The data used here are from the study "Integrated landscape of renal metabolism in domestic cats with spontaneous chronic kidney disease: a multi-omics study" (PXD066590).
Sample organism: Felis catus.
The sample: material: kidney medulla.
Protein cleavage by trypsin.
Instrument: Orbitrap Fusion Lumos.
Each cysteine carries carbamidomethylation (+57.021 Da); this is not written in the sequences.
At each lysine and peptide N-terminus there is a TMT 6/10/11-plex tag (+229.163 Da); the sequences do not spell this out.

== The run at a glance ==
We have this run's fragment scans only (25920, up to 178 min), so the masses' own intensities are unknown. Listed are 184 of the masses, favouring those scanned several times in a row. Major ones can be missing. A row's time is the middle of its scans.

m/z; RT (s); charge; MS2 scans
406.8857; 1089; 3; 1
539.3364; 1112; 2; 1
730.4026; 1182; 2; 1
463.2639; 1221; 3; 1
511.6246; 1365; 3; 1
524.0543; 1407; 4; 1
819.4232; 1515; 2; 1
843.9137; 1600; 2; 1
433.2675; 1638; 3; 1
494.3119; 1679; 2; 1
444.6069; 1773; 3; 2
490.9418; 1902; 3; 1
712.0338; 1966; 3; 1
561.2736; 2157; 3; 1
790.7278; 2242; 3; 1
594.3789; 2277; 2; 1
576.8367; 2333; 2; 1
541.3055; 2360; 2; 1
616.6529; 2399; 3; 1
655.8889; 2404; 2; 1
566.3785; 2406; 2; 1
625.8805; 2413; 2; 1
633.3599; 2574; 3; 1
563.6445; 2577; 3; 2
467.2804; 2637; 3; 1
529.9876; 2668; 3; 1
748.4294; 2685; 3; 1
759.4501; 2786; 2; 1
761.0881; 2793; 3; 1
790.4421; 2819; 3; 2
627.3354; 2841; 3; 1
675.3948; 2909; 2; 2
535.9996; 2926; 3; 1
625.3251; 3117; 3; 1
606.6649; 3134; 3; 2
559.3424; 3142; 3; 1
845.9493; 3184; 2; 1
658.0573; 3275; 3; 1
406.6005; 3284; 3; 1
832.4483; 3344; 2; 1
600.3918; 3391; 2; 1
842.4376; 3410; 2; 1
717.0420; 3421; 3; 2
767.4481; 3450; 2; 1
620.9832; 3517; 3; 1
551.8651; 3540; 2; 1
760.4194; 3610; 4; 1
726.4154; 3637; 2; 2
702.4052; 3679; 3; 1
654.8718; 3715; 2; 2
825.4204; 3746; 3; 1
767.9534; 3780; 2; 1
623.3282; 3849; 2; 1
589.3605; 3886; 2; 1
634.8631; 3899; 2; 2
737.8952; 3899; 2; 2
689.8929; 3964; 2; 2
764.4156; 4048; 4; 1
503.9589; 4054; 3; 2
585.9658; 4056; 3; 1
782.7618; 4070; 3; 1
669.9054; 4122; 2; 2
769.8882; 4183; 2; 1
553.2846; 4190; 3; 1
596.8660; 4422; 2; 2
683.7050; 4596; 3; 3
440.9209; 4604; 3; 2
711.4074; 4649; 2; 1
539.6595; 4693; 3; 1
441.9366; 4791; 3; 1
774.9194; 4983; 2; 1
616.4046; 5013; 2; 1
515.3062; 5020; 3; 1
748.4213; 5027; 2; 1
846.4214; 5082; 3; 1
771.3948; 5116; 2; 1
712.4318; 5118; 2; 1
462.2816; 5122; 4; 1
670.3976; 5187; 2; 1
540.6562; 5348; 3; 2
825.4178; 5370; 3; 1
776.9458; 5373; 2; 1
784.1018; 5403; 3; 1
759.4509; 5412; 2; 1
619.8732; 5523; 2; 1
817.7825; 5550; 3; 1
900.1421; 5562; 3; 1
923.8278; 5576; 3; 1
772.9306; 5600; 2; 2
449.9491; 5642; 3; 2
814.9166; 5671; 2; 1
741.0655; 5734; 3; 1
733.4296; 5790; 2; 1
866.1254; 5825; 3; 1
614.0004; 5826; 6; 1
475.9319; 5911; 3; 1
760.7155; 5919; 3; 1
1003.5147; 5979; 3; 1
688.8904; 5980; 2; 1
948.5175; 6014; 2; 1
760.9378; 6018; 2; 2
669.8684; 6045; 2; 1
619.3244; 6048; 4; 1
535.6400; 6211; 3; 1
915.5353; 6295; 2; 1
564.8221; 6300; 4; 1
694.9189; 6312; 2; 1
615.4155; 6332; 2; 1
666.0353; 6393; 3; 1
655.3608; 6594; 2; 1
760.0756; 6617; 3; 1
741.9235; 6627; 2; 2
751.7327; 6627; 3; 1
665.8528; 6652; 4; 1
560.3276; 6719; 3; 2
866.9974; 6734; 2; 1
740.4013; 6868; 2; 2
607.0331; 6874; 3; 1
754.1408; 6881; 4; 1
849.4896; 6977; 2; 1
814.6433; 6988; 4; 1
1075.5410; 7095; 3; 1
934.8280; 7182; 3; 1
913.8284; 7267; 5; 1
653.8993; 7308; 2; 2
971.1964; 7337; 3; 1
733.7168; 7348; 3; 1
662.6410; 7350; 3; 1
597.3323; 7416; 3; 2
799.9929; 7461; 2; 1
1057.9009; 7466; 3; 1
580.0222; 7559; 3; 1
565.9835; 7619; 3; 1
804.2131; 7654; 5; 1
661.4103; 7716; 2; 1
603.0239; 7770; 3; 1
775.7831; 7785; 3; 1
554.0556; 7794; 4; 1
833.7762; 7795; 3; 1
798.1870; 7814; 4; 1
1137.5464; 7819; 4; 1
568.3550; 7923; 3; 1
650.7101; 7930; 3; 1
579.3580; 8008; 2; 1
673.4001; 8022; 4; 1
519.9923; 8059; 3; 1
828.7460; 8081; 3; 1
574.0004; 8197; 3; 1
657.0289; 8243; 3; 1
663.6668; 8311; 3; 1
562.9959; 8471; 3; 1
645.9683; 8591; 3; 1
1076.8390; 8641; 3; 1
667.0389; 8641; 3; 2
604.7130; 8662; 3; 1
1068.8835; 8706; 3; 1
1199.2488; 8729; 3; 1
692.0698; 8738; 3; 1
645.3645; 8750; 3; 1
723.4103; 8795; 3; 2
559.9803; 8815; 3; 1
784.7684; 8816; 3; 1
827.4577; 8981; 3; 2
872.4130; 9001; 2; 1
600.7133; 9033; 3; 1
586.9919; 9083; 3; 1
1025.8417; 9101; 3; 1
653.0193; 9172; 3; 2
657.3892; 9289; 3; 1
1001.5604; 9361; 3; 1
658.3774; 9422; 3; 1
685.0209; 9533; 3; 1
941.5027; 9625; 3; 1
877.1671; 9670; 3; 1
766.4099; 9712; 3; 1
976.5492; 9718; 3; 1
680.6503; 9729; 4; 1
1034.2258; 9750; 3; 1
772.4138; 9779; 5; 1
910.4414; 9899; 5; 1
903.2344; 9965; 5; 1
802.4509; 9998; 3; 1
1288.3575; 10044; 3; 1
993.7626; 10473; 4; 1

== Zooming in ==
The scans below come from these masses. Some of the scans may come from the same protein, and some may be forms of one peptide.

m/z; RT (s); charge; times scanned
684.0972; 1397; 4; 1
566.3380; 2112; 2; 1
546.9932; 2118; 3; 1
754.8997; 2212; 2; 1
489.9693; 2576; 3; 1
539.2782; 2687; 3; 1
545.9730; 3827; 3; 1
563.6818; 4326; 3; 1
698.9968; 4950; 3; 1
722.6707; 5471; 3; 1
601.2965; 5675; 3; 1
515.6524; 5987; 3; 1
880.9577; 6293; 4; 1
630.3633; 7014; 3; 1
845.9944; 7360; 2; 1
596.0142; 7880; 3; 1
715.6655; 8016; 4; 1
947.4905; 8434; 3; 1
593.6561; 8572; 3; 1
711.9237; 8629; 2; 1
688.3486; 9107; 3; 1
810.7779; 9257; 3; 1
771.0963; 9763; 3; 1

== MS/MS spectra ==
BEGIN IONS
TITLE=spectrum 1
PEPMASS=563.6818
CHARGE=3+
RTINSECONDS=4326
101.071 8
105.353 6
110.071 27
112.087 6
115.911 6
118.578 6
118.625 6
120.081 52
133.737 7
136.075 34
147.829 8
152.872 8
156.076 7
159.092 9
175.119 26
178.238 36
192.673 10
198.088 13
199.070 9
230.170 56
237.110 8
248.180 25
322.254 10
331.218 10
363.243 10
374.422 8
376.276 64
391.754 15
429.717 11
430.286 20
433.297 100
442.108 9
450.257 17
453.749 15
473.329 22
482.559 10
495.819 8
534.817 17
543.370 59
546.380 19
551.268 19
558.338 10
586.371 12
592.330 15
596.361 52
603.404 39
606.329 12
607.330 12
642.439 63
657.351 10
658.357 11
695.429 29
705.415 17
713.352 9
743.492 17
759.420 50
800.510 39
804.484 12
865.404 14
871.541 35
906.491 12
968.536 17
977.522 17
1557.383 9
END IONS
Possible peptides:
* TVIVTGANTGIGK | 99%
Source protein: Retinol dehydrogenase 13 (RDH13, A0ABI8ARG0)
Matched peaks: 376.276 = y1, 433.297 = y2, 546.380 = y3, 603.404 = y4, 331.218 = b1, 430.286 = b2, 543.370 = b3, 642.439 = b4, 743.492 = b5, 800.510 = b6, 871.541 = b7, 586.371 = y4-NH3, 230.170 = whole tag

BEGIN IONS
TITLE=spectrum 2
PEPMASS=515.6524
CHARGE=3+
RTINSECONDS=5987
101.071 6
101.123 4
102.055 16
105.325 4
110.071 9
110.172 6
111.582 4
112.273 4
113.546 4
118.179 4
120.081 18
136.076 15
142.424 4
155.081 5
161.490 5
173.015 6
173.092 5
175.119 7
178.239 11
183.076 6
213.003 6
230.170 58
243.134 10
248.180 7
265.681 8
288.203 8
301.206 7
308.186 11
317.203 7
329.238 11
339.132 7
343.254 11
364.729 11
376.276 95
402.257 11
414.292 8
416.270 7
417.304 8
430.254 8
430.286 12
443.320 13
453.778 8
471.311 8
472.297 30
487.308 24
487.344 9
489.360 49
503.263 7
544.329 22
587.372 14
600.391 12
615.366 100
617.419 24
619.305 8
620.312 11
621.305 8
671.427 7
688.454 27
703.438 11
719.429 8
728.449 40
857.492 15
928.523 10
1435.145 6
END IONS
Possible peptides:
* SAVGALEAQLK | 99%
Source protein: Cathepsin S (CTSS, A0ABI7ZW52)
Matched peaks: 376.276 = y1, 489.360 = y2, 617.419 = y3, 688.454 = y4, 317.203 = b1, 487.308 = b3, 544.329 = b4, 615.366 = b5, 728.449 = b6, 857.492 = b7, 928.523 = b8, 600.391 = y3-NH3, 671.427 = y4-NH3, 587.372 = a5, 243.134 = internal-LE, 101.071 = Imm-Q, 102.055 = Imm-E, 230.170 = whole tag

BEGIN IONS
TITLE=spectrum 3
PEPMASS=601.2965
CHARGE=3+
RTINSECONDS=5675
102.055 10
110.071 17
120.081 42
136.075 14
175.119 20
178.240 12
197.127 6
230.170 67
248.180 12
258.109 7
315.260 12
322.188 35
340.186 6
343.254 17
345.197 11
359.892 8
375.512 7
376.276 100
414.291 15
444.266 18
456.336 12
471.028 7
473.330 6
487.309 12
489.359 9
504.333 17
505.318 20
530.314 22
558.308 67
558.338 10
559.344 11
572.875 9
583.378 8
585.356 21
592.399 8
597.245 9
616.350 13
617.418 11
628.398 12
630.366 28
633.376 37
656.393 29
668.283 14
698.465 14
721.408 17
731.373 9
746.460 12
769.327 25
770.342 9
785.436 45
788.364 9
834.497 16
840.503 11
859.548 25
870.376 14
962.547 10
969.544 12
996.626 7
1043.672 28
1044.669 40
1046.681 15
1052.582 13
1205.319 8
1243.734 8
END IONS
Possible peptides:
* ALGGGAEFTTACDFR | 98%
Source protein: Ethylmalonyl-CoA decarboxylase (ECHDC1, A0ABI7XGP5)
Matched peaks: 175.119 = y1, 322.188 = y2, 597.245 = y4, 668.283 = y5, 769.327 = y6, 870.376 = y7, 414.291 = b2, 585.356 = b5, 656.393 = b6, 785.436 = b7, 628.398 = a6, 258.109 = internal-GAE, 102.055 = Imm-E, 120.081 = Imm-F, 230.170 = whole tag
Likely also present: IEGTPLETVQEK, 3+, precursor 601.35. Ions: 376.276 = y1, 505.318 = y2, 630.366 = b4, 633.376 = y3, 840.503 = b6, 969.544 = b7

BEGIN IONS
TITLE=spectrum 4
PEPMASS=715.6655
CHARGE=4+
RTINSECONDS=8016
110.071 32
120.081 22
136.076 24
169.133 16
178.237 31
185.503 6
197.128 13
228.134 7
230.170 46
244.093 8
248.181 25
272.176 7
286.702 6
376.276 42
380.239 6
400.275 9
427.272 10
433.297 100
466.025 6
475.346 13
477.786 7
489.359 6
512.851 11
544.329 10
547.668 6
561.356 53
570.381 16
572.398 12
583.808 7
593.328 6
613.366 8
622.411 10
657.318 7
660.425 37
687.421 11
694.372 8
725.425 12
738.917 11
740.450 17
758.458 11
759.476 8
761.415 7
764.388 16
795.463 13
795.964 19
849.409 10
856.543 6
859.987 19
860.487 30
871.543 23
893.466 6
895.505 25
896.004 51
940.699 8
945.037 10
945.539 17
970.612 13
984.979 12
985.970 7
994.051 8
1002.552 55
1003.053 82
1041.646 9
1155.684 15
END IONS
Possible peptides:
* NITLSLVANPSHLEAVDPVVQGK | 98%
Source protein: oxoglutarate dehydrogenase (succinyl-transferring) (OGDHL, A0ABI7WQU9)
Matched peaks: 376.276 = y1, 433.297 = y2, 561.356 = y3, 660.425 = y4, 856.543 = y6, 758.458 = b5, 871.543 = b6, 970.612 = b7, 1041.646 = b8, 1155.684 = b9, 738.917 = b12 2+, 795.463 = b13 2+, 859.987 = b14 2+, 895.505 = b15 2+, 945.037 = b16 2+, 1002.552 = b17 2+, 544.329 = y3-NH3, 740.450 = b5-H2O, 169.133 = internal-PV-CO, 197.128 = internal-PV, 228.134 = internal-VQ, 110.071 = Imm-H, 230.170 = whole tag, 795.964 = b13 2+ isotope, 860.487 = b14 2+ isotope, 896.004 = b15 2+ isotope, 945.539 = b16 2+ isotope, 1003.053 = b17 2+ isotope

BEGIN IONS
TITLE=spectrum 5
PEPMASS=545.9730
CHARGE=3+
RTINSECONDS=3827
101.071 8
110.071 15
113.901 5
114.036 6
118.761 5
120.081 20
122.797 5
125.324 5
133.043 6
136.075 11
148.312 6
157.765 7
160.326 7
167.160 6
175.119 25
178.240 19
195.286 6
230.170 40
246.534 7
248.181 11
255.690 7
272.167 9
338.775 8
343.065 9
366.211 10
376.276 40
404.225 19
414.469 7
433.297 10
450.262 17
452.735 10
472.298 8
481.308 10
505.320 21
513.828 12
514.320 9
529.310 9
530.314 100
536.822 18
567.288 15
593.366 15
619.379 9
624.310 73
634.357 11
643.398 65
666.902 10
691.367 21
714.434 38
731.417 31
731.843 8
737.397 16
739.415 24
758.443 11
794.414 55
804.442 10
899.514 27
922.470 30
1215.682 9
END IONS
Possible peptides:
* ATQLAQGLGYTGAR | 99%
Source protein: Rhodanese domain-containing protein (TSTD1, A0ABI7YFH6)
Matched peaks: 175.119 = y1, 404.225 = y4, 567.288 = y5, 624.310 = y6, 737.397 = y7, 794.414 = y8, 922.470 = y9, 530.314 = b3, 643.398 = b4, 714.434 = b5, 899.514 = b7, 452.735 = y9-H2O 2+, 101.071 = Imm-Q, 136.075 = Imm-Y, 230.170 = whole tag

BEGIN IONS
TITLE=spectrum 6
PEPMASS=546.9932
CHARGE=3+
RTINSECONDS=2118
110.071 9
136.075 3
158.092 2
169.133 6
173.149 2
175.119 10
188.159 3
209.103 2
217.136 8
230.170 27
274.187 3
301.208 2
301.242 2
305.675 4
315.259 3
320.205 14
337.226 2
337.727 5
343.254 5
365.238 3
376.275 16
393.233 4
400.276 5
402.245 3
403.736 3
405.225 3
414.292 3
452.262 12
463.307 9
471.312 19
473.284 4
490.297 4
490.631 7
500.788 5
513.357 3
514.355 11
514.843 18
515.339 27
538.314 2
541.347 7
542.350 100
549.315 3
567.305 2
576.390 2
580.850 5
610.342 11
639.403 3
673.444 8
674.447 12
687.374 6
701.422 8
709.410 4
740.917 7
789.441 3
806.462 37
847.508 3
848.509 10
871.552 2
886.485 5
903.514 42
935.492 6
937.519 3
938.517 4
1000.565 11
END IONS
Possible peptides:
* LAGAPPPPVHAINR | 99%
Source protein: Solute carrier family 23 member 1 (SLC23A1, A0ABI7ZQD3)
Matched peaks: 175.119 = y1, 402.245 = y3, 473.284 = y4, 610.342 = y5, 305.675 = y5 2+, 709.410 = y6, 806.462 = y7, 403.736 = y7 2+, 903.514 = y8, 452.262 = y8 2+, 1000.565 = y9, 500.788 = y9 2+, 549.315 = y10 2+, 343.254 = b1, 414.292 = b2, 471.312 = b3, 542.350 = b4, 639.403 = b5, 158.092 = y1-NH3, 789.441 = y7-NH3, 886.485 = y8-NH3, 315.259 = a1, 514.355 = a4, 209.103 = internal-HA, 405.225 = internal-PVHA, 110.071 = Imm-H, 230.170 = whole tag

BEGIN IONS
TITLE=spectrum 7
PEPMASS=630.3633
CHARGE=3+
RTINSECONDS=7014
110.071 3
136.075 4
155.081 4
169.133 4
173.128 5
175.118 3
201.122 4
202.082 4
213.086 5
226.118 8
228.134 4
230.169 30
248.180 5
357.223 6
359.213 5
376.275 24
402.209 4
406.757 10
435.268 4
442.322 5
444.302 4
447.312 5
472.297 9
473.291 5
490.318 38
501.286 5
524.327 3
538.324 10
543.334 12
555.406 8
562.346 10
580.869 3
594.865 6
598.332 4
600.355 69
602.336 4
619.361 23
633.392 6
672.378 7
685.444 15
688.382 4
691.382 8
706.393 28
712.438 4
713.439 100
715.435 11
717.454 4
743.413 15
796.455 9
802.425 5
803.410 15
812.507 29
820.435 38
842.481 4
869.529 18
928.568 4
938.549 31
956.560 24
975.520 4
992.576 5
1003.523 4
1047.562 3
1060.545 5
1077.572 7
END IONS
Possible peptides:
* ELAGIVGSLNSENK | 99%
Source protein: THUMP domain-containing protein (THUMPD1, A0ABI7YZD9)
Matched peaks: 376.275 = y1, 490.318 = y2, 619.361 = y3, 706.393 = y4, 820.435 = y5, 1077.572 = y8, 359.213 = b1, 472.297 = b2, 543.334 = b3, 600.355 = b4, 713.439 = b5, 812.507 = b6, 869.529 = b7, 956.560 = b8, 473.291 = y2-NH3, 602.336 = y3-NH3, 688.382 = y4-H2O, 802.425 = y5-H2O, 803.410 = y5-NH3, 402.209 = y5-NH3 2+, 1003.523 = y7-NH3, 1060.545 = y8-NH3, 938.549 = b8-H2O, 444.302 = a2, 685.444 = a5, 928.568 = a8, 173.128 = internal-SL-CO, 201.122 = internal-SL, 202.082 = internal-NS, 228.134 = internal-LN, 230.169 = whole tag

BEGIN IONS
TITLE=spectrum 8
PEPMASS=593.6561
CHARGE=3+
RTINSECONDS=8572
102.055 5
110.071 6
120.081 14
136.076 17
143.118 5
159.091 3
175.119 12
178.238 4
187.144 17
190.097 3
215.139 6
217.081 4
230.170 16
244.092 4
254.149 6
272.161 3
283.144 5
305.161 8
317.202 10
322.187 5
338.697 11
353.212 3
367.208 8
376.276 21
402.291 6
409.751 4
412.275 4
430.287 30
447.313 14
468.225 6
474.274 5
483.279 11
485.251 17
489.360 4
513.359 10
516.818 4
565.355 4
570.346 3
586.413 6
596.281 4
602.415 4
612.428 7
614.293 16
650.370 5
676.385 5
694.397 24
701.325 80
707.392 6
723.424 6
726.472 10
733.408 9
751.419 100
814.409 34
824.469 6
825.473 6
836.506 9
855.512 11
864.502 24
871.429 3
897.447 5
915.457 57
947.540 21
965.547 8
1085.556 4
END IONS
Possible peptides:
* SIYTGITLSEYFR | 99%
Source protein: V-type proton ATPase catalytic subunit A (ATP6V1A, A0ABI7XGE4)
Matched peaks: 175.119 = y1, 322.187 = y2, 485.251 = y3, 614.293 = y4, 701.325 = y5, 814.409 = y6, 915.457 = y7, 1085.556 = y9, 317.202 = b1, 430.287 = b2, 694.397 = b4, 751.419 = b5, 864.502 = b6, 965.547 = b7, 305.161 = y2-NH3, 468.225 = y3-NH3, 596.281 = y4-H2O, 897.447 = y7-H2O, 412.275 = b2-H2O, 676.385 = b4-H2O, 733.408 = b5-H2O, 947.540 = b7-H2O, 402.291 = a2, 565.355 = a3, 723.424 = a5, 836.506 = a6, 187.144 = internal-IT-CO, 215.139 = internal-IT, 217.081 = internal-SE, 254.149 = internal-TGI-H2O, 272.161 = internal-TGI, 102.055 = Imm-E, 120.081 = Imm-F, 136.076 = Imm-Y, 230.170 = whole tag

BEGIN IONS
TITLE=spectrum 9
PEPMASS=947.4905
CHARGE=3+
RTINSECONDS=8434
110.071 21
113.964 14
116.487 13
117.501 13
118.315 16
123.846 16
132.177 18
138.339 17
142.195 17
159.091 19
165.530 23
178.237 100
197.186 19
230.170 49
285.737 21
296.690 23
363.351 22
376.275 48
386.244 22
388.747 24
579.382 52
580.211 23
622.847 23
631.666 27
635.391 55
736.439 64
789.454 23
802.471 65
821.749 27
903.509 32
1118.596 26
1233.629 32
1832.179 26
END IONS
Possible peptides:
* LLCSVTGGTDQAQWEDITGTTK picked at isotope +1 | 90%
Source protein: Ankyrin 1 (ANK1, A0ABI8A0S6)
Matched peaks: 376.275 = y1, 635.391 = y4, 736.439 = y5, 802.471 = b5, 903.509 = b6, 1118.596 = b9, 1233.629 = b10, 159.091 = Imm-W, 230.170 = whole tag

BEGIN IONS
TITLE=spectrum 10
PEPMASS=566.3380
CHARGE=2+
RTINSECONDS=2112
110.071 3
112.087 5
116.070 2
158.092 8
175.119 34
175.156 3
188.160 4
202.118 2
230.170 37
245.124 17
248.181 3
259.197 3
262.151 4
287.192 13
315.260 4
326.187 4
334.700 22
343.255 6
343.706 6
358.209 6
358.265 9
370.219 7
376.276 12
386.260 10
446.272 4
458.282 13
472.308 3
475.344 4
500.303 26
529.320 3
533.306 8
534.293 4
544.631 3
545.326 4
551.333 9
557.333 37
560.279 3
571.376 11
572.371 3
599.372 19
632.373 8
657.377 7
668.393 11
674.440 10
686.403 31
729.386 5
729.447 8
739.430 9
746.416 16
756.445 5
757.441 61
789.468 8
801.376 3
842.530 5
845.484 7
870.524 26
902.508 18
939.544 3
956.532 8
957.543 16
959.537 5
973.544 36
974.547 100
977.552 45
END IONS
Possible peptides:
* GVNVSALSR | 99%
Source protein: V-type proton ATPase catalytic subunit A (ATP6V1A, A0ABI7XGE4)
Matched peaks: 175.119 = y1, 262.151 = y2, 446.272 = y4, 533.306 = y5, 632.373 = y6, 746.416 = y7, 845.484 = y8, 287.192 = b1, 386.260 = b2, 500.303 = b3, 599.372 = b4, 686.403 = b5, 757.441 = b6, 870.524 = b7, 158.092 = y1-NH3, 245.124 = y2-NH3, 358.209 = y3-NH3, 729.386 = y7-NH3, 668.393 = b5-H2O, 739.430 = b6-H2O, 939.544 = b8-H2O, 259.197 = a1, 358.265 = a2, 472.308 = a3, 571.376 = a4, 729.447 = a6, 842.530 = a7, 557.333 = precursor-H2O 2+, 112.087 = Imm-R-NH3, 230.170 = whole tag

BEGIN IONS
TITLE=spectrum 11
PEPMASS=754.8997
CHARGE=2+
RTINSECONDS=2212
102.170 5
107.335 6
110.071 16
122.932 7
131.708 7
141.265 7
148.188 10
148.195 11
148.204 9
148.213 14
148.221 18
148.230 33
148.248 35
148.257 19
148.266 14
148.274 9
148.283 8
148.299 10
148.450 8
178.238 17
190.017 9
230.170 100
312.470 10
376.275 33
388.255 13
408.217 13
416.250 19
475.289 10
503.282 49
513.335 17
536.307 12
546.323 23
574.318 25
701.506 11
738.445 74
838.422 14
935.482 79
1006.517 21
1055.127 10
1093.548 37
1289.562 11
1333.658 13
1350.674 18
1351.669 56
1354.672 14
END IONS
Possible peptides:
* WSAPSGASCK | 99%
Source protein: Peroxisomal bifunctional enzyme (EHHADH, A0ABI8A615)
Matched peaks: 376.275 = y1, 536.307 = y2, 838.422 = y6, 935.482 = y7, 1006.517 = y8, 1093.548 = y9, 416.250 = b1, 503.282 = b2, 574.318 = b3, 388.255 = a1, 475.289 = a2, 546.323 = a3, 230.170 = whole tag

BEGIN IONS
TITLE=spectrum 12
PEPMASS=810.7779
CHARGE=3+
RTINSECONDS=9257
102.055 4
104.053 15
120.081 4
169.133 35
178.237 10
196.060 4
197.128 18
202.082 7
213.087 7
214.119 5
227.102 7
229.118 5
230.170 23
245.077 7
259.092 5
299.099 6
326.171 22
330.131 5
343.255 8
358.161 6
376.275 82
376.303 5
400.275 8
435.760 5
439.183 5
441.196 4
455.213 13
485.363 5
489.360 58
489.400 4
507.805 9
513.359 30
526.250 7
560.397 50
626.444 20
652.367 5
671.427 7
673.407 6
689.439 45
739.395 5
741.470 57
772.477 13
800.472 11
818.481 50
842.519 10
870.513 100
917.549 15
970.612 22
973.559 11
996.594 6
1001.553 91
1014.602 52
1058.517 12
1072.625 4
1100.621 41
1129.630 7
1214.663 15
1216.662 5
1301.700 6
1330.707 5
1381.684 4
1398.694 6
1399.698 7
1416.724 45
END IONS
Possible peptides:
* LGILDEMVNSDPVEEAIK | 99%
Source protein: Peroxisomal bifunctional enzyme (EHHADH, A0ABI8A615)
Matched peaks: 376.275 = y1, 489.360 = y2, 560.397 = y3, 689.439 = y4, 818.481 = y5, 917.549 = y6, 1014.602 = y7, 507.805 = y7 2+, 1129.630 = y8, 1216.662 = y9, 1330.707 = y10, 343.255 = b1, 400.275 = b2, 513.359 = b3, 626.444 = b4, 741.470 = b5, 870.513 = b6, 1001.553 = b7, 1100.621 = b8, 1214.663 = b9, 1301.700 = b10, 1416.724 = b11, 671.427 = y4-H2O, 800.472 = y5-H2O, 996.594 = y7-H2O, 1399.698 = b11-NH3, 485.363 = a3, 842.519 = a6, 973.559 = a7, 1072.625 = a8, 169.133 = internal-PV-CO, 197.128 = internal-PV, 202.082 = internal-NS, 213.087 = internal-DP, 214.119 = internal-VN, 229.118 = internal-LD, 245.077 = internal-DE, 259.092 = internal-EE, 326.171 = internal-PVE, 330.131 = internal-EEA, 358.161 = internal-LDE, 441.196 = internal-DPVE, 455.213 = internal-PVEE, 526.250 = internal-PVEEA, 102.055 = Imm-E, 104.053 = Imm-M, 230.170 = whole tag

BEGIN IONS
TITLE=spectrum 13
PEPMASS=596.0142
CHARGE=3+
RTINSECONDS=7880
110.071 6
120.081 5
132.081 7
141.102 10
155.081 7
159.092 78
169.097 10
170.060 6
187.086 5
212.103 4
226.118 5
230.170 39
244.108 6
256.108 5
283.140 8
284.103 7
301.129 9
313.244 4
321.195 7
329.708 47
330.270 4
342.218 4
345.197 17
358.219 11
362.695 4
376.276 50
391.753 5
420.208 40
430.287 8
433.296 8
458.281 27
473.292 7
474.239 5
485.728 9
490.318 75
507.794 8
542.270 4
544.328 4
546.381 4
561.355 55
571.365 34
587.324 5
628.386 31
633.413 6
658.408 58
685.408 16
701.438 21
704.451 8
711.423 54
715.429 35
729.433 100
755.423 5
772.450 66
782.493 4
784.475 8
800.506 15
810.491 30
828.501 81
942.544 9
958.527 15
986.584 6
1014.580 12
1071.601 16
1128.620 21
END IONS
Possible peptides:
* DLLGTVWGGPANK | 99%
Source protein: Ethylmalonyl-CoA decarboxylase (ECHDC1, A0ABI7XGP5)
Matched peaks: 376.276 = y1, 490.318 = y2, 561.355 = y3, 658.408 = y4, 329.708 = y4 2+, 715.429 = y5, 358.219 = y5 2+, 772.450 = y6, 958.527 = y7, 345.197 = b1, 458.281 = b2, 571.365 = b3, 628.386 = b4, 729.433 = b5, 828.501 = b6, 1014.580 = b7, 1071.601 = b8, 1128.620 = b9, 473.292 = y2-NH3, 544.328 = y3-NH3, 321.195 = y4-NH3 2+, 755.423 = y6-NH3, 711.423 = b5-H2O, 810.491 = b6-H2O, 430.287 = a2, 701.438 = a5, 800.506 = a6, 986.584 = a7, 141.102 = internal-PA-CO, 155.081 = internal-GP, 169.097 = internal-PA, 212.103 = internal-GGP, 226.118 = internal-GPA, 244.108 = internal-WG, 283.140 = internal-PAN, 301.129 = internal-WGG, 159.092 = Imm-W, 230.170 = whole tag

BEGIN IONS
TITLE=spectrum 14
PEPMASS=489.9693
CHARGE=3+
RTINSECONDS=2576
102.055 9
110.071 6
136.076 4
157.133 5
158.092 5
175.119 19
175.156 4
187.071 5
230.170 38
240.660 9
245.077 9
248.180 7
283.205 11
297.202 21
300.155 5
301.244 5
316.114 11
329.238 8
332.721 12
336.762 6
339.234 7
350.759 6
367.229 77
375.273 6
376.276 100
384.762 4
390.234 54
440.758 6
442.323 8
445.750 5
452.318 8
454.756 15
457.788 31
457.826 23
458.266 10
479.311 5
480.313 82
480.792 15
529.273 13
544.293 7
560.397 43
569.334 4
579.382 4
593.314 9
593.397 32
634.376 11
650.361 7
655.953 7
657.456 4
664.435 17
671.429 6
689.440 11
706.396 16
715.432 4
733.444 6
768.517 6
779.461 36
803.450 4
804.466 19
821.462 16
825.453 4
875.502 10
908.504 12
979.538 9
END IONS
Possible peptides:
* HILADEALK | 99%
Source protein: Peroxisomal bifunctional enzyme (EHHADH, A0ABI8A615)
Matched peaks: 376.276 = y1, 560.397 = y3, 689.440 = y4, 804.466 = y5, 875.502 = y6, 367.229 = b1, 480.313 = b2, 240.660 = b2 2+, 593.397 = b3, 297.202 = b3 2+, 664.435 = b4, 332.721 = b4 2+, 779.461 = b5, 390.234 = b5 2+, 908.504 = b6, 454.756 = b6 2+, 979.538 = b7, 671.429 = y4-H2O, 445.750 = b6-H2O 2+, 339.234 = a1, 452.318 = a2, 187.071 = internal-AD, 245.077 = internal-DE, 300.155 = internal-LAD, 316.114 = internal-ADE, 102.055 = Imm-E, 110.071 = Imm-H, 230.170 = whole tag

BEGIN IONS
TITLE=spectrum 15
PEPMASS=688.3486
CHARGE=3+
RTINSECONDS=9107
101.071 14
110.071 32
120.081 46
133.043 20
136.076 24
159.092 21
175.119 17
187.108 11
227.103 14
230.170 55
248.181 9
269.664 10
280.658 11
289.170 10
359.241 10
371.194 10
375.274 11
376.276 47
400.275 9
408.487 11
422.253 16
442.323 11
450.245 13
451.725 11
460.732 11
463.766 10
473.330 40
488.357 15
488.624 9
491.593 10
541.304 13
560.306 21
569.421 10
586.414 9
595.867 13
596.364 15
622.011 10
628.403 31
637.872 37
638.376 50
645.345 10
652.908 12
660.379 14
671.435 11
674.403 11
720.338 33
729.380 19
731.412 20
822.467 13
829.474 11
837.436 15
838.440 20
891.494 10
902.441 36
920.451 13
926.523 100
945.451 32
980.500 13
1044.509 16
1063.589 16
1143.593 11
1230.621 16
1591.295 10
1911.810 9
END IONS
Possible peptides:
* AVCCLSVVTDYMLFR | 99%
Source protein: THUMP domain-containing protein (THUMPD1, A0ABI7YZD9)
Matched peaks: 175.119 = y1, 729.380 = y5, 945.451 = y7, 1044.509 = y8, 1143.593 = y9, 1230.621 = y10, 400.275 = b2, 560.306 = b3, 720.338 = b4, 920.451 = b6, 902.441 = b6-H2O, 120.081 = Imm-F, 133.043 = Imm-C(cam), 136.076 = Imm-Y, 230.170 = whole tag

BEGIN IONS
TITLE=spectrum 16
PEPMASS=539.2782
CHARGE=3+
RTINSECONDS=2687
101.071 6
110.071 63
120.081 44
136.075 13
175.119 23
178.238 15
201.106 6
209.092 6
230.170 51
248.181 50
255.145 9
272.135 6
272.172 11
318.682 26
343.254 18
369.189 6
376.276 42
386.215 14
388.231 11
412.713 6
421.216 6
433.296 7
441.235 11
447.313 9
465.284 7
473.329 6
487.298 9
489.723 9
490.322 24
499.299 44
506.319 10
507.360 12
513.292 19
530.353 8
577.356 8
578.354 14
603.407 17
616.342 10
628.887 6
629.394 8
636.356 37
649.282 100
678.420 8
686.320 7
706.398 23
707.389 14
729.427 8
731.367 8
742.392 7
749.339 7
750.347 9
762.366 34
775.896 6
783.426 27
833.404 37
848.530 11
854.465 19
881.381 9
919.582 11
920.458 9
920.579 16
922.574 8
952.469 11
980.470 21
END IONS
Possible peptides:
* CGSDIAFHLNPR | 99%
Source protein: Galectin (M3WB02)
Matched peaks: 175.119 = y1, 272.172 = y2, 386.215 = y3, 499.299 = y4, 636.356 = y5, 318.682 = y5 2+, 783.426 = y6, 854.465 = y7, 649.282 = b4, 762.366 = b5, 833.404 = b6, 980.470 = b7, 255.145 = y2-NH3, 369.189 = y3-NH3, 110.071 = Imm-H, 120.081 = Imm-F, 230.170 = whole tag

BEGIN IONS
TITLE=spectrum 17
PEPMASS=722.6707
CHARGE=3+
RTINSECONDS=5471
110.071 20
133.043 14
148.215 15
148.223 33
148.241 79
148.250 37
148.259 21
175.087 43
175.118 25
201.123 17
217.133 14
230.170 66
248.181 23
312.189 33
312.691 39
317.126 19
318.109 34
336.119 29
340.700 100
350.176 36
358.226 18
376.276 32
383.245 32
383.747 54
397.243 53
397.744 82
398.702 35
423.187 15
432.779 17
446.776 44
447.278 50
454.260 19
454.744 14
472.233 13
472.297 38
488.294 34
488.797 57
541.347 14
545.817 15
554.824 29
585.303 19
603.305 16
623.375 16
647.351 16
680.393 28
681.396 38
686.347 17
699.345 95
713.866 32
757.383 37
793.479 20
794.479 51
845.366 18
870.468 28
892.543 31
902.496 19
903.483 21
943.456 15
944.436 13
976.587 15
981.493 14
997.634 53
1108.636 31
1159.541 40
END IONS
Possible peptides:
* HSMNPFCEIAM[+15.9949]EEAVR | 90%
Source protein: Electron transfer flavoprotein subunit beta (Etfb, M3VZA6)
Matched peaks: 175.118 = y1, 603.305 = y5, 454.260 = b2, 585.303 = b3, 699.345 = b4, 350.176 = b4 2+, 398.702 = b5 2+, 943.456 = b6, 472.233 = b6 2+, 686.347 = y6-CH4SO, 757.383 = y7-CH4SO, 870.468 = y8-CH4SO, 1159.541 = y10-CH4SO, 110.071 = Imm-H, 133.043 = Imm-C(cam), 230.170 = whole tag

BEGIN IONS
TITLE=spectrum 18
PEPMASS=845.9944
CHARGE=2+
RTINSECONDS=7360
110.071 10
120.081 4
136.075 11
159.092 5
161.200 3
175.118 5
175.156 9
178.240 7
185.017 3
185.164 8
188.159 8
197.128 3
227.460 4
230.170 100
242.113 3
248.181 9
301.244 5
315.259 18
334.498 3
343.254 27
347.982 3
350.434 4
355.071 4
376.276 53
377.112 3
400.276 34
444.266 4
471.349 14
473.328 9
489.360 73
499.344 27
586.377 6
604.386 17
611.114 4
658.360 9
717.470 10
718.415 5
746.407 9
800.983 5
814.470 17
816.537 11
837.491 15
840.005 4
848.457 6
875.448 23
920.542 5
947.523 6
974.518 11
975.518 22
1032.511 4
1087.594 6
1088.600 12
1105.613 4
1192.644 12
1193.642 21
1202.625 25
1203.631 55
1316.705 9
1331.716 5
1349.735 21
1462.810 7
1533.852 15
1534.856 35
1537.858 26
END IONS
Possible peptides:
* LGVSCEVIDLK | 99%
Source protein: 3-methyl-2-oxobutanoate dehydrogenase (2-methylpropanoyl-transferring) (BCKDHB, A0ABI7XGS7)
Matched peaks: 376.276 = y1, 489.360 = y2, 604.386 = y3, 717.470 = y4, 816.537 = y5, 1105.613 = y7, 1192.644 = y8, 343.254 = b1, 400.276 = b2, 499.344 = b3, 586.377 = b4, 746.407 = b5, 875.448 = b6, 974.518 = b7, 1087.594 = b8, 1202.625 = b9, 1331.716 = y10-NH3, 315.259 = a1, 471.349 = a3, 718.415 = a5, 377.112 = internal-SCE, 230.170 = whole tag

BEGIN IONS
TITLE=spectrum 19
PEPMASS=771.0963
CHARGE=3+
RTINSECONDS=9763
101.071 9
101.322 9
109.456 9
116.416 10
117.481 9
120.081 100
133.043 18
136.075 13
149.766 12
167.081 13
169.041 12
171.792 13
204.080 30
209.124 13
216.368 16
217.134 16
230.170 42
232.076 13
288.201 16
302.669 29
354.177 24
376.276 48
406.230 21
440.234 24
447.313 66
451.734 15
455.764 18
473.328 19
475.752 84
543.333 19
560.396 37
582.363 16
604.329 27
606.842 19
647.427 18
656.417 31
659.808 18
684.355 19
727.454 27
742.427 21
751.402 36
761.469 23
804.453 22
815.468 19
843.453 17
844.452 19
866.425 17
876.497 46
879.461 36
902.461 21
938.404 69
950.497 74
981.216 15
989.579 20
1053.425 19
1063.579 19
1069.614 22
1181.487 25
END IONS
Possible peptides:
* M[+15.9949]NLFQAITSALDNSLAK | 99%
Source protein: 3-methyl-2-oxobutanoate dehydrogenase (2-methylpropanoyl-transferring) (BCKDHB, A0ABI7XGS7)
Matched peaks: 376.276 = y1, 447.313 = y2, 560.396 = y3, 647.427 = y4, 761.469 = y5, 876.497 = y6, 989.579 = y7, 604.329 = b3, 751.402 = b4, 879.461 = b5, 950.497 = b6, 1063.579 = b7, 101.071 = Imm-Q, 120.081 = Imm-F, 230.170 = whole tag

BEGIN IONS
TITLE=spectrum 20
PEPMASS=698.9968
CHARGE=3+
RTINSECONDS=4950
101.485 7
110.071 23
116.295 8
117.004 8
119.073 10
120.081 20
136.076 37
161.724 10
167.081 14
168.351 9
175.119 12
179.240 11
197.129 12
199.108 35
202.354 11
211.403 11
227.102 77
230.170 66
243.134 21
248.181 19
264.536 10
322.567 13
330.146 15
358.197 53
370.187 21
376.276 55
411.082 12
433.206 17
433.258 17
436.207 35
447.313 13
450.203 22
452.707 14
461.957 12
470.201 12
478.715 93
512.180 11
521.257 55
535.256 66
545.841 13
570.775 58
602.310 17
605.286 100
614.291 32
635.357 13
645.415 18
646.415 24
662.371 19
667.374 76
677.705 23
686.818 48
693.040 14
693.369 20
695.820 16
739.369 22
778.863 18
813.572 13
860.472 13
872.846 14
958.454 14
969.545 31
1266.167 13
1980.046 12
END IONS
Possible peptides:
* NSGNHCGIASYPSYPEI | 99%
Source protein: Cathepsin S (CTSS, A0ABI7ZW52)
Matched peaks: 358.197 = y3, 521.257 = y4, 602.310 = b4, 739.369 = b5, 370.187 = b5 2+, 450.203 = b6 2+, 478.715 = b7 2+, 535.256 = b8 2+, 570.775 = b9 2+, 614.291 = b10 2+, 695.820 = b11 2+, 243.134 = y2-H2O, 470.201 = b7-NH3 2+, 605.286 = b10-H2O 2+, 686.818 = b11-H2O 2+, 778.863 = b13-H2O 2+, 199.108 = internal-PE-CO, 227.102 = internal-PE, 110.071 = Imm-H, 136.076 = Imm-Y, 230.170 = whole tag

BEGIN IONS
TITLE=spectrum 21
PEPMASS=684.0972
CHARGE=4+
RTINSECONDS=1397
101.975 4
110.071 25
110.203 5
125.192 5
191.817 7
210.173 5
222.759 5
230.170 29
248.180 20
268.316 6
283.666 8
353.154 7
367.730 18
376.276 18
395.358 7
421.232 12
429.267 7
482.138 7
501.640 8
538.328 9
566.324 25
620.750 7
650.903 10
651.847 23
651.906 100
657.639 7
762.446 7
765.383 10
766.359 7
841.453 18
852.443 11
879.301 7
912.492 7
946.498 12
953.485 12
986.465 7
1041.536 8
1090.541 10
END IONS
Possible peptides:
* AQHPVPEDTPDNIHTGSACTK | 90%
Source protein: Solute carrier family 23 member 1 (SLC23A1, A0ABI7ZQD3)
Matched peaks: 376.276 = y1, 852.443 = y6, 953.485 = y7, 1090.541 = y8, 765.383 = y12 2+, 986.465 = y16 2+, 429.267 = b2, 566.324 = b3, 283.666 = b3 2+, 762.446 = b5, 538.328 = a3, 110.071 = Imm-H, 230.170 = whole tag

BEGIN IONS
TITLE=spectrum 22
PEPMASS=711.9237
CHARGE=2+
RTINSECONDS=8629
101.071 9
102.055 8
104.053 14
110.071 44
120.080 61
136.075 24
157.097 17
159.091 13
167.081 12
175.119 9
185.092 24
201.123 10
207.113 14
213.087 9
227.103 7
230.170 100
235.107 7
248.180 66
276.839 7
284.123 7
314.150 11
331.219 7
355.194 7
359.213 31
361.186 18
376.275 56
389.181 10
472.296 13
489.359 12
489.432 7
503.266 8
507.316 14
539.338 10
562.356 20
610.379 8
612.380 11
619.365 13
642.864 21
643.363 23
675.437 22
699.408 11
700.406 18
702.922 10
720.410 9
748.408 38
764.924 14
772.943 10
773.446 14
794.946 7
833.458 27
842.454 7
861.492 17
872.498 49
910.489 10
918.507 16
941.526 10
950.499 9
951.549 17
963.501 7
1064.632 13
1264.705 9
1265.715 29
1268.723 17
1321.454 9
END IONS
Possible peptides:
* ELFEIWK | 99%
Source protein: Large ribosomal subunit protein mL44 (MRPL44, A0ABI7ZJE9)
Matched peaks: 376.275 = y1, 562.356 = y2, 675.437 = y3, 951.549 = y5, 1064.632 = y6, 359.213 = b1, 472.296 = b2, 619.365 = b3, 748.408 = b4, 861.492 = b5, 331.219 = a1, 720.410 = a4, 702.922 = precursor-H2O 2+, 102.055 = Imm-E, 120.080 = Imm-F, 159.091 = Imm-W, 230.170 = whole tag

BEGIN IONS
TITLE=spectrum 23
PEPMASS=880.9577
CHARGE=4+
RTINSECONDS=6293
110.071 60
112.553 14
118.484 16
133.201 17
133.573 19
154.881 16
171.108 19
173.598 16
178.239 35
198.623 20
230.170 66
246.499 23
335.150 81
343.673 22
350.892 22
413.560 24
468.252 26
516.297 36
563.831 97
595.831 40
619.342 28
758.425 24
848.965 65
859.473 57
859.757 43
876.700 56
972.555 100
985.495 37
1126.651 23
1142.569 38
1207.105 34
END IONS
Possible peptides:
* NTALETLHQNSITQVSIYEVDKQDCR | 90%
Source protein: Actin-related protein 2/3 complex subunit (A0ABI7WBZ5)
Matched peaks: 335.150 = y2, 468.252 = y5 2+, 985.495 = y14 2+, 1142.569 = y17 2+, 516.297 = b3, 758.425 = b5, 859.473 = b6, 972.555 = b7, 619.342 = b9 2+, 876.700 = precursor-NH3 4+, 110.071 = Imm-H, 230.170 = whole tag

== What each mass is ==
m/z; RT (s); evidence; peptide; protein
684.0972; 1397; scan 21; AQHPVPEDTPDNIHTGSACTK; SLC23A1
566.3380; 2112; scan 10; GVNVSALSR; ATP6V1A
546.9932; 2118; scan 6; LAGAPPPPVHAINR; SLC23A1
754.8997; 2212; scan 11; WSAPSGASCK; EHHADH
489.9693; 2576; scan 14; HILADEALK; EHHADH
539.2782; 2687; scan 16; CGSDIAFHLNPR; Galectin (M3WB02)
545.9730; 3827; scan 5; ATQLAQGLGYTGAR; TSTD1
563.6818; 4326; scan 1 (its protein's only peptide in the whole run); TVIVTGANTGIGK; RDH13 (rests on one peptide)
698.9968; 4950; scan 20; NSGNHCGIASYPSYPEI; CTSS
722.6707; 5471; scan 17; HSMNPFCEIAM[+15.9949]EEAVR; Etfb
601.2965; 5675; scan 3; ALGGGAEFTTACDFR; ECHDC1
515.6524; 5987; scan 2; SAVGALEAQLK; CTSS
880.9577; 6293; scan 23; NTALETLHQNSITQVSIYEVDKQDCR; Actin-related protein 2/3 complex subunit (A0ABI7WBZ5)
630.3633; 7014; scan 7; ELAGIVGSLNSENK; THUMPD1
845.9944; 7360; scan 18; LGVSCEVIDLK; BCKDHB
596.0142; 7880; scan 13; DLLGTVWGGPANK; ECHDC1
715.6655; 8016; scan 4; NITLSLVANPSHLEAVDPVVQGK; OGDHL
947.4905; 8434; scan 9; LLCSVTGGTDQAQWEDITGTTK picked at isotope +1; ANK1
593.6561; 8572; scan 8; SIYTGITLSEYFR; ATP6V1A
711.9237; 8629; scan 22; ELFEIWK; MRPL44
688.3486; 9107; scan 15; AVCCLSVVTDYMLFR; THUMPD1
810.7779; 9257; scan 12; LGILDEMVNSDPVEEAIK; EHHADH
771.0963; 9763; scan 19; M[+15.9949]NLFQAITSALDNSLAK; BCKDHB

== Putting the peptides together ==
- Scans 2 and 20: 2 peptides of Cathepsin S (CTSS, A0ABI7ZW52). These scans cover residues 93-103 and 265-281 of its 281 residues.
- Scans 3 and 13: 2 peptides of Ethylmalonyl-CoA decarboxylase (ECHDC1, A0ABI7XGP5). These scans cover residues 158-172 and 284-296 of its 307 residues.
- Scans 6 and 21: 2 peptides of Solute carrier family 23 member 1 (SLC23A1, A0ABI7ZQD3). These scans cover residues 388-401 and 619-639 of its 640 residues.
- Scans 7 and 15: 2 peptides of THUMP domain-containing protein (THUMPD1, A0ABI7YZD9). These scans cover residues 216-229 and 246-260 of its 358 residues.
- Scans 8 and 10: 2 peptides of V-type proton ATPase catalytic subunit A (ATP6V1A, A0ABI7XGE4). These scans cover residues 122-130 and 327-339 of its 618 residues.
- Scans 11, 12 and 14: 3 peptides of Peroxisomal bifunctional enzyme (EHHADH, A0ABI8A615). These scans cover residues 240-266 and 364-373 of its 806 residues.
- Scans 18 and 19: 2 peptides of 3-methyl-2-oxobutanoate dehydrogenase (2-methylpropanoyl-transferring) (BCKDHB, A0ABI7XGS7). These scans cover residues 107-123 and 331-341 of its 428 residues.